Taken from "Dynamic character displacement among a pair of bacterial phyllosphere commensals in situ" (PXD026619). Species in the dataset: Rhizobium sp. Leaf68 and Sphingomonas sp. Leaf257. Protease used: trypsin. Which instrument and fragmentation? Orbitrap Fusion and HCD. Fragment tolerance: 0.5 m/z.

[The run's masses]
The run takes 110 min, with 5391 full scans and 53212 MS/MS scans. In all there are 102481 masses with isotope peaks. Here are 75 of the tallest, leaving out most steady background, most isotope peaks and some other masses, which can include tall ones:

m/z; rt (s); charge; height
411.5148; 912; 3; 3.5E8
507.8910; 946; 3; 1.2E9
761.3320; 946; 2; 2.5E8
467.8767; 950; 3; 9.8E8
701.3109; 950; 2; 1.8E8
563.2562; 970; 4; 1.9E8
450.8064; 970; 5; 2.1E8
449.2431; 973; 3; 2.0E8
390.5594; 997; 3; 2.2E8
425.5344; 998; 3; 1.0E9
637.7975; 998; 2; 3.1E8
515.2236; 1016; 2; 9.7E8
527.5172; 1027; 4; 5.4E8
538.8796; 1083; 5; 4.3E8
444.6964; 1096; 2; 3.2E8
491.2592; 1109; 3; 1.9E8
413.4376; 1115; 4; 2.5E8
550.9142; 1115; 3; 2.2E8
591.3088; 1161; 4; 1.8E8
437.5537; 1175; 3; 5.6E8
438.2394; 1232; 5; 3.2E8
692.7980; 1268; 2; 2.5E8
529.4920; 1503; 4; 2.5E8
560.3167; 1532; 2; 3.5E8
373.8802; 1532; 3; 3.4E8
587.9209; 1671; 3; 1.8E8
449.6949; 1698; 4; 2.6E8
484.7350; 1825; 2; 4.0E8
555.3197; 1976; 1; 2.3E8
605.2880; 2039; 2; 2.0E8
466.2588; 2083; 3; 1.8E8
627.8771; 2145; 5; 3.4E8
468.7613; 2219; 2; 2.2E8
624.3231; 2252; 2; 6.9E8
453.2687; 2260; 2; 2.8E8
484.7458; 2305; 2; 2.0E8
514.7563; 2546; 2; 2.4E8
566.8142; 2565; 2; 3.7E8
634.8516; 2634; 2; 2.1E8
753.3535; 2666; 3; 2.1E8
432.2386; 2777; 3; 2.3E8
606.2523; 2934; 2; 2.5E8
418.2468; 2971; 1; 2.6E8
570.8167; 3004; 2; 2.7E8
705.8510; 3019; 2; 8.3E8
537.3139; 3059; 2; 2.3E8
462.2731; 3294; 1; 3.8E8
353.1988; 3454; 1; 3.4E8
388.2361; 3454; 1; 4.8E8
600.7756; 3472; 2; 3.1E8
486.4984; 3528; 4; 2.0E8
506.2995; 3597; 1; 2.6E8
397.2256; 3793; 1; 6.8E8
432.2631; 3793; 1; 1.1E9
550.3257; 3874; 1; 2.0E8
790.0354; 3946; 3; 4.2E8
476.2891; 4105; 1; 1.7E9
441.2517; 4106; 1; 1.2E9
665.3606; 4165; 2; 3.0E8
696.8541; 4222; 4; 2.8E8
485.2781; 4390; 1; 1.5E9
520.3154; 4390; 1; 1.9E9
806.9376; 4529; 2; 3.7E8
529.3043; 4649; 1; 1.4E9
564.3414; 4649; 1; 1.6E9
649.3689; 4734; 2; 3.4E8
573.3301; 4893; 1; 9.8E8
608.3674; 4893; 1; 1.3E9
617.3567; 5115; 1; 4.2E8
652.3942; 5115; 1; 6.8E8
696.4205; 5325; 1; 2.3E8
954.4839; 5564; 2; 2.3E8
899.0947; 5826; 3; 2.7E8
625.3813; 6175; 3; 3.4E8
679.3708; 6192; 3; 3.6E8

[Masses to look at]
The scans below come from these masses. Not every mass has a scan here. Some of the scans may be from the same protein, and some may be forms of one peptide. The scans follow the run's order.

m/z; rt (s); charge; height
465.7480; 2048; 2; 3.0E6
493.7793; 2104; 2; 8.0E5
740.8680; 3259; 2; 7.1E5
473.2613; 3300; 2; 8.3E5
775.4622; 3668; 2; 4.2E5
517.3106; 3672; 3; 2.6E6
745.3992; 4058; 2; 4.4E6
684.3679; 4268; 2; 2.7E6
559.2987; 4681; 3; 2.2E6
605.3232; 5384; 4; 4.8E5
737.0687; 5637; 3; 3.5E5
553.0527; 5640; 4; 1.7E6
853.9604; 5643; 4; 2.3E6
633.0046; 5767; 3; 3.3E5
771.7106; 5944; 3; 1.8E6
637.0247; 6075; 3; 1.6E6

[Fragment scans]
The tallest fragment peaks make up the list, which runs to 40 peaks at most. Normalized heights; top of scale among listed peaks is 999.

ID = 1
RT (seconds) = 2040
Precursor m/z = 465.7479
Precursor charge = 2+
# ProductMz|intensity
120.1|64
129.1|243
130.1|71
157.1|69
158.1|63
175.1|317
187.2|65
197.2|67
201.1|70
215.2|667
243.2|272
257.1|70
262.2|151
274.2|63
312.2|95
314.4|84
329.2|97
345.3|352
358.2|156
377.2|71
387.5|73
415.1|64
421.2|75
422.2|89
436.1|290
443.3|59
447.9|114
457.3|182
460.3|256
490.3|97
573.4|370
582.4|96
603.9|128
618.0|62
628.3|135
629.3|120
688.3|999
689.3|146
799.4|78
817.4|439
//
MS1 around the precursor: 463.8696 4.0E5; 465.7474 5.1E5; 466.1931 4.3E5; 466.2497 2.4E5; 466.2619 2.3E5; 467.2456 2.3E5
Peptide call: IEDIDAVR
Estimated probability: 99%
Alternatives: nothing close
Peak identities: y1 (175.1) | y2 (274.2) | y3 (345.3) | y4 (460.3) | y5 (573.4) | y6 (688.3) | y7 (817.4) | b2 (243.2) | b3 (358.2) | y1-H2O (157.1) | y2-NH3 (257.1) | y7-H2O (799.4) | a2 (215.2) | y6+i (689.3)

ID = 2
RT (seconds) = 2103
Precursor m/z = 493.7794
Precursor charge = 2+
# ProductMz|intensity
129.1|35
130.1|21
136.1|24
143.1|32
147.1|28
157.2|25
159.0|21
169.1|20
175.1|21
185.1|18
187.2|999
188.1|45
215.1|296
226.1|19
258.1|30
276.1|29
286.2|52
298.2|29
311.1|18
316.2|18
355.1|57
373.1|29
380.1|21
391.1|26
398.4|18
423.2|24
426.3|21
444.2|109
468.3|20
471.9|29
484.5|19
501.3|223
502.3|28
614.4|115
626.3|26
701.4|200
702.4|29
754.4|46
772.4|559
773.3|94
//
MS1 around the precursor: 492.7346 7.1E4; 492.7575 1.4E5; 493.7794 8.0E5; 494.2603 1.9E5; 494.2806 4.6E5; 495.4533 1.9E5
Peptide call: TLASLGPAEK
Estimated probability: 99%
Alternatives: nothing close
Peak identities: y1 (147.1) | y2 (276.1) | y4 (444.2) | y5 (501.3) | y6 (614.4) | y7 (701.4) | y8 (772.4) | b2 (215.1) | b3 (286.2) | b4 (373.1) | y1-H2O (129.1) | y4-H2O (426.3) | y8-H2O (754.4) | b4-H2O (355.1) | b5-H2O (468.3) | a2 (187.2) | y5+i (502.3) | y7+i (702.4) | y8+i (773.3)

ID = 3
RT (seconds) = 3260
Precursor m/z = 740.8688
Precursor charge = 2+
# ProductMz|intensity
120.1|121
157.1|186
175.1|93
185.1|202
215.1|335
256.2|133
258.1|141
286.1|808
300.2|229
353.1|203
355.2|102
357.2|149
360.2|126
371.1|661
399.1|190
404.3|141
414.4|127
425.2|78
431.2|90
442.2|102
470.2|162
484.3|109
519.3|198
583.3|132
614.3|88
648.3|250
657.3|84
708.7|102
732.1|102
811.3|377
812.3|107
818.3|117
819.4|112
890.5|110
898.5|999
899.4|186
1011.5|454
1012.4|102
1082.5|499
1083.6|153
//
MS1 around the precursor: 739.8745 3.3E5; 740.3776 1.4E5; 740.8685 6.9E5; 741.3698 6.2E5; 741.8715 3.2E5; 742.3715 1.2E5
Peptide call: VDAIALSYEDTQR
Estimated probability: 99%
Alternatives: nothing close
Peak identities: y1 (175.1) | y3 (404.3) | y4 (519.3) | y5 (648.3) | y6 (811.3) | y7 (898.5) | y8 (1011.5) | y9 (1082.5) | b2 (215.1) | b3 (286.1) | b4 (399.1) | b5 (470.2) | b6 (583.3) | y1-H2O (157.1) | a3 (258.1) | a4 (371.1) | a5 (442.2) | precursor-H2O^2 (732.1) | y6+i (812.3) | y7+i (899.4) | y8+i (1012.4) | y9+i (1083.6)

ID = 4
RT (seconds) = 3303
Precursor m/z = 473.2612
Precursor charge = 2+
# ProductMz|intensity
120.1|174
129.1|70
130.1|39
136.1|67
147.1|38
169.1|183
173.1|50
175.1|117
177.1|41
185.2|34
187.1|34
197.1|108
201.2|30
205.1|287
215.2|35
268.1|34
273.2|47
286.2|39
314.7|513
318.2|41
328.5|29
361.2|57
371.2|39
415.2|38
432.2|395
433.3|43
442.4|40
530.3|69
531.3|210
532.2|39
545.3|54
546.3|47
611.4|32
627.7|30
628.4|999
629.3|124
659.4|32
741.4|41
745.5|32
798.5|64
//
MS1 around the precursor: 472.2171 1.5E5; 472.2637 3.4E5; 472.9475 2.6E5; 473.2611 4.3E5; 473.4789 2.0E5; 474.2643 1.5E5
Peptide call: FGLPVAGER
Estimated probability: 99%
Alternatives: nothing close
Peak identities: y1 (175.1) | y3 (361.2) | y4 (432.2) | y5 (531.3) | y6 (628.4) | y6^2 (314.7) | y7 (741.4) | y7^2 (371.2) | y8 (798.5) | b2 (205.1) | b3 (318.2) | y2-H2O (286.2) | y6-NH3 (611.4) | b2-H2O (187.1) | a2 (177.1) | y4+i (433.3) | y5+i (532.2) | y6+i (629.3)

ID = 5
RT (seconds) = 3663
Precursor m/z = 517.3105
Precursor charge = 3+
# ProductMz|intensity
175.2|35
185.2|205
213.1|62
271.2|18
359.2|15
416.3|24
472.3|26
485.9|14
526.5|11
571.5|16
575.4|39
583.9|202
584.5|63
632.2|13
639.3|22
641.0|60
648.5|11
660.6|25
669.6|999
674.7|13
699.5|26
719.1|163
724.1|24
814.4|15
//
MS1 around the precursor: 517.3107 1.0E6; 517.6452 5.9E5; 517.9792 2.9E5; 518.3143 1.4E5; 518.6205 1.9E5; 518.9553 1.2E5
Peptide call: LVGNPVRDQVLALR
Estimated probability: 99%
Alternatives: nothing close
Peak identities: y1 (175.2) | y3 (359.2) | y4 (472.3) | y6 (699.5) | y7 (814.4) | y10^2 (583.9) | y11^2 (641.0) | y12^2 (669.6) | y13^2 (719.1) | b2 (213.1) | y12-H2O^2 (660.6) | a2 (185.2)

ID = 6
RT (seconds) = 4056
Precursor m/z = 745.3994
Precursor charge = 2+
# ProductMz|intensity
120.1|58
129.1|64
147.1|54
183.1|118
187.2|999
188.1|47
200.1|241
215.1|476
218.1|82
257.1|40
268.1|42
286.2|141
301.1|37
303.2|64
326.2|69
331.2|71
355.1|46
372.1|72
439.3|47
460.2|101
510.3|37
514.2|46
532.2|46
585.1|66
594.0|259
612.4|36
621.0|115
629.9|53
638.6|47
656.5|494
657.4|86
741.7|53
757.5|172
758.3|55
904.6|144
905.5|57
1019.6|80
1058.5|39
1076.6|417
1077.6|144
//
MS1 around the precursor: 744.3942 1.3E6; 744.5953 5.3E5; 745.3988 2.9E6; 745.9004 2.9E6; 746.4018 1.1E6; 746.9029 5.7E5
Peptide call: TIAQGDFTPVELAK
Estimated probability: 99%
Alternatives: nothing close
Peak identities: y1 (147.1) | y2 (218.1) | y3 (331.2) | y4 (460.2) | y6 (656.5) | y7 (757.5) | y8 (904.6) | y9 (1019.6) | y9^2 (510.3) | y10 (1076.6) | b2 (215.1) | b3 (286.2) | y1-H2O (129.1) | y2-H2O (200.1) | y10-H2O (1058.5) | y11-H2O^2 (594.0) | b3-H2O (268.1) | a2 (187.2) | F immonium (120.1) | y6+i (657.4) | y7+i (758.3) | y8+i (905.5) | y10+i (1077.6)

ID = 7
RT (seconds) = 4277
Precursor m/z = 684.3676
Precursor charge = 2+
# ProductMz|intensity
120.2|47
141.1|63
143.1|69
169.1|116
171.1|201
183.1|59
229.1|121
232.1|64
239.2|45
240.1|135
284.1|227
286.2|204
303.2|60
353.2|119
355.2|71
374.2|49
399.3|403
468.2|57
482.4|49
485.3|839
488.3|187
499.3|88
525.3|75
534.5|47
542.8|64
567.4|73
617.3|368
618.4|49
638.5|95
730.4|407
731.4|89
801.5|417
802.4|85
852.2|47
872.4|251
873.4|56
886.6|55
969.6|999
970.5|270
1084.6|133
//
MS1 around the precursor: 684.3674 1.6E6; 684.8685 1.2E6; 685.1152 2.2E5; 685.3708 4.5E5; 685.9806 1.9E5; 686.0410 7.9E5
Peptide call: LGLDPAALENAAGR
Estimated probability: 99%
Alternatives: nothing close
Peak identities: y2 (232.1) | y3 (303.2) | y4 (374.2) | y5 (488.3) | y6 (617.3) | y7 (730.4) | y8 (801.5) | y9 (872.4) | y10 (969.6) | y10^2 (485.3) | y11 (1084.6) | y11^2 (542.8) | b2 (171.1) | b3 (284.1) | b4 (399.3) | b6 (567.4) | b7 (638.5) | y3-NH3 (286.2) | a2 (143.1) | a5 (468.2) | y6+i (618.4) | y7+i (731.4) | y8+i (802.4) | y9+i (873.4) | y10+i (970.5)

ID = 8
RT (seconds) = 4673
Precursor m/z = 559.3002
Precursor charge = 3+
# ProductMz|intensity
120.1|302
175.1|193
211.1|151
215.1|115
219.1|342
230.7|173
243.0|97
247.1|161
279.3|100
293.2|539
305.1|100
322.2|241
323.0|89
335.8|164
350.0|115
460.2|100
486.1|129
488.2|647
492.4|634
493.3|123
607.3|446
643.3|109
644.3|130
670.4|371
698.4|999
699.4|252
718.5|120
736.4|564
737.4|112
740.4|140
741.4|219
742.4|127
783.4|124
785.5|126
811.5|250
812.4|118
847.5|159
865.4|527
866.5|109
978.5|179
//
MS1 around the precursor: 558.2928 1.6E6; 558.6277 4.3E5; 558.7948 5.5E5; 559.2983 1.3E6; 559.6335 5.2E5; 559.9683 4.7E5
Peptide call: ARPYPLLEEDGIFR
Estimated probability: 99%
Alternatives: nothing close
Peak identities: y1 (175.1) | y2 (322.2) | y4 (492.4) | y5 (607.3) | y6 (736.4) | y7 (865.4) | y8 (978.5) | b4 (488.2) | b5^2 (293.2) | b6 (698.4) | b6^2 (350.0) | b7 (811.5) | y2-NH3 (305.1) | b2-NH3 (211.1) | a4 (460.2) | a6 (670.4) | F immonium (120.1) | y4+i (493.3) | b6+i (699.4) | y6+i (737.4) | b7+i (812.4) | y7+i (866.5)

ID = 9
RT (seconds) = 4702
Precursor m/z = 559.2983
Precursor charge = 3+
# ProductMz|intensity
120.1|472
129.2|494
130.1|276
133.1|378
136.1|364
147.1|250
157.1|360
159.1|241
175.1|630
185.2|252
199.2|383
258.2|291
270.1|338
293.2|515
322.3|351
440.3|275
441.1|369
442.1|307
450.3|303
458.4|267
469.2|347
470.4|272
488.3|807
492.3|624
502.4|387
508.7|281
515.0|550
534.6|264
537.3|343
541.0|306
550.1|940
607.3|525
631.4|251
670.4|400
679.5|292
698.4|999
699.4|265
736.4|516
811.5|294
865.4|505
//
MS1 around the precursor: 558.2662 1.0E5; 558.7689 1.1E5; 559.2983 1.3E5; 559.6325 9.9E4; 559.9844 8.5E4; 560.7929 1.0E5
Same precursor as scan 8 and at about the same time. The peaks in common include that scan's b6, b7, y1, y2, y4, y5, y6 and y7.
Peptide call: ARPYPLLEEDGIFR
Estimated probability: 99%
Alternatives: nothing close
Peak identities: y1 (175.1) | y2 (322.3) | y4 (492.3) | y5 (607.3) | y6 (736.4) | y7 (865.4) | b4 (488.3) | b5^2 (293.2) | b6 (698.4) | b7 (811.5) | y1-H2O (157.1) | F immonium (120.1) | Y immonium (136.1) | b6+i (699.4)

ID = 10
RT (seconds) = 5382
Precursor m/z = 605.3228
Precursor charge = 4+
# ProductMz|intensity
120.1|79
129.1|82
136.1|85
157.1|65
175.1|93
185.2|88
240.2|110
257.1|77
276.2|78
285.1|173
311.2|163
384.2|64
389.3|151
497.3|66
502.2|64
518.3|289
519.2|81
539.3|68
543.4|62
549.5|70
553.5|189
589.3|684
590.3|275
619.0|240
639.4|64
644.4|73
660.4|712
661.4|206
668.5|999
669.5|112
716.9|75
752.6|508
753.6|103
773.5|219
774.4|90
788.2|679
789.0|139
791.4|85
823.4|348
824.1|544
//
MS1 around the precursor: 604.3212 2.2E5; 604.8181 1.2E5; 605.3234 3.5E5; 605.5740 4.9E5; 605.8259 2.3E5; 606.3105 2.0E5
Peptide call: HFVLAAGGTGGHMVPAAALAAELTR
Estimated probability: 99%
Alternatives: nothing close
Peak identities: y1 (175.1) | y2 (276.2) | y3 (389.3) | y4 (518.3) | y5 (589.3) | y6 (660.4) | y7 (773.5) | b2 (285.1) | b3 (384.2) | b4 (497.3) | b6 (639.4) | b12^2 (553.5) | b13^2 (619.0) | b14^2 (668.5) | b16^2 (752.6) | b17^2 (788.2) | b18^2 (823.4) | y1-H2O (157.1) | a2 (257.1) | F immonium (120.1) | y4+i (519.2) | y5+i (590.3) | y6+i (661.4) | y7+i (774.4)

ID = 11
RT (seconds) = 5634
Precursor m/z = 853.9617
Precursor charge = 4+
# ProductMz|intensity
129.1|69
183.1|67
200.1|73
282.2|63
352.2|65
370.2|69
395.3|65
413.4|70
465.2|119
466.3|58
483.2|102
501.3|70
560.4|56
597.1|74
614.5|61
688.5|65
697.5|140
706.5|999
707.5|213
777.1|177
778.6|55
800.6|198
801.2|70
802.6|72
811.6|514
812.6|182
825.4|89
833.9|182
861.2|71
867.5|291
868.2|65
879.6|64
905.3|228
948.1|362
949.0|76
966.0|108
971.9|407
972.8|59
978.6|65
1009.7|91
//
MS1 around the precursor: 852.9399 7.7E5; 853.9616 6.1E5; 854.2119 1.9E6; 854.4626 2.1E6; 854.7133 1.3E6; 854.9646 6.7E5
Peptide call: AGASTLAELTVAGRPAILVPLPSATDDHQTVNAR
Estimated probability: 99%
Alternatives: nothing close
Peak identities: y5 (560.4) | y6 (688.5) | y7 (825.4) | y7^2 (413.4) | y11^2 (614.5) | y13^2 (706.5) | y15^2 (811.6) | y19^2 (1009.7) | y22^3 (777.1) | y23^3 (800.6) | y24^3 (833.9) | y25^3 (867.5) | y26^3 (905.3) | y27^3 (948.1) | y28^3 (971.9) | b2 (129.1) | b3 (200.1) | b6 (501.3) | b5-H2O (370.2) | b6-H2O (483.2)

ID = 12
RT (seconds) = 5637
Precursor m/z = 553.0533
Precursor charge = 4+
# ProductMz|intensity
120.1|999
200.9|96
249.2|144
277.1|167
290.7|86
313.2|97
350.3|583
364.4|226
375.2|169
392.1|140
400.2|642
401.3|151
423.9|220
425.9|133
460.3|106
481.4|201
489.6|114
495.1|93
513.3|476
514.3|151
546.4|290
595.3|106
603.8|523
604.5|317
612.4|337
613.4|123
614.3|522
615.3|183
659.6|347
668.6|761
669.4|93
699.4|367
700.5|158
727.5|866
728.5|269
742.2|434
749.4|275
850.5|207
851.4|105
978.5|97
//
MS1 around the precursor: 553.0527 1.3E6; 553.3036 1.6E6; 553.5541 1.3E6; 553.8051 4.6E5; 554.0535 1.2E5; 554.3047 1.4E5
Peptide call: GVRFPGLFEDIQTHVLPAGR
Estimated probability: 99%
Alternatives: nothing close
Peak identities: y4 (400.2) | y4^2 (200.9) | y5 (513.3) | y6 (612.4) | y7 (749.4) | y7^2 (375.2) | y8 (850.5) | y8^2 (425.9) | y9 (978.5) | y10^2 (546.4) | y11^2 (603.8) | y12^2 (668.6) | y13^2 (742.2) | y13^3 (495.1) | b3 (313.2) | b4 (460.3) | b6 (614.3) | b7 (727.5) | b7^2 (364.4) | a7 (699.4) | F immonium (120.1) | y4+i (401.3) | y5+i (514.3) | y6+i (613.4) | b6+i (615.3) | b7+i (728.5) | y8+i (851.4)

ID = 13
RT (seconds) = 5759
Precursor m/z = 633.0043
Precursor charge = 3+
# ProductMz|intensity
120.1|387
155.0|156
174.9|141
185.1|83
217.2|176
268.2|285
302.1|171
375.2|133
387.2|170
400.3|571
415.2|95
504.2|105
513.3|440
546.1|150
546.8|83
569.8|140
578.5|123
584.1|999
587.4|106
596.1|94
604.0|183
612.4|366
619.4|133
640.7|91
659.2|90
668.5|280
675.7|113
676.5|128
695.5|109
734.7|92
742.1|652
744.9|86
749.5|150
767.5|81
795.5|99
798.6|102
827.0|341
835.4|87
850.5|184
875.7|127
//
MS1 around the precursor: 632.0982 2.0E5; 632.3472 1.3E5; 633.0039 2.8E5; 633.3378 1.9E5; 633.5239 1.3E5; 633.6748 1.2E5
Relative to scan 12, the neutral mass is about 312.19 Da lighter. Recurring here: scan 12's y4, y5, y6, y7, y8, y11^2, y12^2 and y13^2. Moved by the same mass: that scan's b6 to 302.1 (b3 here), b7 to 415.2 (b4 here).
Peptide call: FPGLFEDIQTHVLPAGR
Estimated probability: 99%
Alternatives: nothing close
Peak identities: y4 (400.3) | y5 (513.3) | y6 (612.4) | y7 (749.5) | y8 (850.5) | y11^2 (604.0) | y12^2 (668.5) | y13^2 (742.1) | y14^2 (798.6) | y15^2 (827.0) | y16^2 (875.7) | y16^3 (584.1) | b3 (302.1) | b4 (415.2) | a2 (217.2) | a4 (387.2) | F immonium (120.1)

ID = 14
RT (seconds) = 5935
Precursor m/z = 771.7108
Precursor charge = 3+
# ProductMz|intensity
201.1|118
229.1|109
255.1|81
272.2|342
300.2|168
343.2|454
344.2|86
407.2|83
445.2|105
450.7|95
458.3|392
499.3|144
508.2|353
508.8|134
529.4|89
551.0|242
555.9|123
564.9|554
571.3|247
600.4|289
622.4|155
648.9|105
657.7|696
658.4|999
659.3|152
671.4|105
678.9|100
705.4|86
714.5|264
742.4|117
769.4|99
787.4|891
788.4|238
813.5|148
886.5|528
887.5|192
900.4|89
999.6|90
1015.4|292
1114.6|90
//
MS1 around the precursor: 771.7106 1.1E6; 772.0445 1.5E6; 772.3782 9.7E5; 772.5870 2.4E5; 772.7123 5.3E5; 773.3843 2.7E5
Peptide call: AC[+57.0215]GRPEAASDLADLVESLDAPR
Estimated probability: 99%
Alternatives: nothing close
Peak identities: y2 (272.2) | y3 (343.2) | y4 (458.3) | y5 (571.3) | y6 (658.4) | y7 (787.4) | y8 (886.5) | y9 (999.6) | y10 (1114.6) | b4 (445.2) | b6 (671.4) | b7 (742.4) | b8^2 (407.2) | b9 (900.4) | b9^2 (450.7) | b10 (1015.4) | b10^2 (508.2) | b11^2 (564.9) | b12^2 (600.4) | b13^2 (657.7) | b14^2 (714.5) | y2-NH3 (255.1) | y7-H2O (769.4) | b11-H2O^2 (555.9) | b13-H2O^2 (648.9) | b14-H2O^2 (705.4) | y6+i (659.3) | y7+i (788.4) | y8+i (887.5)

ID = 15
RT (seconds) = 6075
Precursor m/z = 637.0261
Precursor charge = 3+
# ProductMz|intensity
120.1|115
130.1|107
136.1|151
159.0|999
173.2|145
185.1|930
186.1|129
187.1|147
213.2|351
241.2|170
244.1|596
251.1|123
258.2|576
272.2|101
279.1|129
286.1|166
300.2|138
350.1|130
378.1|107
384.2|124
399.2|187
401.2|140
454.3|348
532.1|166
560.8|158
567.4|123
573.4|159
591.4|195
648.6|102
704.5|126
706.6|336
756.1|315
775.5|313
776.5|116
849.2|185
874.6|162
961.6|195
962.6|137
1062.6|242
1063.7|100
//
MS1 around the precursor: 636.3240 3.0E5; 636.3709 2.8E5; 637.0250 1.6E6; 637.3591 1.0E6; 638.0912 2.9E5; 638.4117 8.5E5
Peptide call: VLWVDYATSVALHPIPK
Estimated probability: 99%
Alternatives: nothing close
Peak identities: y2 (244.1) | y4 (454.3) | y5 (591.4) | y6 (704.5) | y7 (775.5) | y8 (874.6) | y9 (961.6) | y10 (1062.6) | y10^2 (532.1) | y11^2 (567.4) | y13^2 (706.6) | y14^2 (756.1) | y15^2 (849.2) | b2 (213.2) | b3 (399.2) | y1-NH3 (130.1) | y5-H2O (573.4) | a2 (185.1) | Y immonium (136.1) | W immonium (159.0) | y7+i (776.5) | y9+i (962.6) | y10+i (1063.7)

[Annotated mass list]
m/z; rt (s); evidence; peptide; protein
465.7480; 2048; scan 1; IEDIDAVR; murG
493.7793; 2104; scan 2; TLASLGPAEK; YkuD domain-containing protein (A0ABU5LW10)
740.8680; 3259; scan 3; VDAIALSYEDTQR; murG
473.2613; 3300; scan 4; FGLPVAGER; YkuD domain-containing protein (A0ABU5LW10)
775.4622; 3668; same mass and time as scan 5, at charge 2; LVGNPVRDQVLALR; murG
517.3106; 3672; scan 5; LVGNPVRDQVLALR; murG
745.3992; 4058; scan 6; TIAQGDFTPVELAK; murG
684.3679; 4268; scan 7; LGLDPAALENAAGR; murG
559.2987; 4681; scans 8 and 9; ARPYPLLEEDGIFR; murG
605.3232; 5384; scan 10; HFVLAAGGTGGHMVPAAALAAELTR; murG
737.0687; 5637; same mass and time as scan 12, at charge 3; GVRFPGLFEDIQTHVLPAGR; murG
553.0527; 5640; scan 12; GVRFPGLFEDIQTHVLPAGR; murG
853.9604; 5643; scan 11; AGASTLAELTVAGRPAILVPLPSATDDHQTVNAR; murG
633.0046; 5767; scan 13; FPGLFEDIQTHVLPAGR; murG
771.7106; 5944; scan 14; AC[+57.0215]GRPEAASDLADLVESLDAPR; murG
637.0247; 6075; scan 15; VLWVDYATSVALHPIPK; YkuD domain-containing protein (A0ABU5LW10)

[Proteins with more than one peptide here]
- Scans 1, 3, 5, 6, 7, 8, 9, 10, 11, 12, 13 and 14: 11 peptides of UDP-N-acetylglucosamine--N-acetylmuramyl-(pentapeptide) pyrophosphoryl-undecaprenol N-acetylglucosamine transferase (murG, A0ABU5LRW1, Sphingomonas sanguinis). These scans cover residues 4-28, 41-60, 136-148, 159-186, 226-233, 266-299, 309-322, 327-340 and 343-364 of its 383 residues.
- Scans 2, 4 and 15: 3 peptides of YkuD domain-containing protein (N4G62_18010, A0ABU5LW10, Sphingomonas sanguinis). These scans cover residues 122-131 and 142-167 of its 238 residues.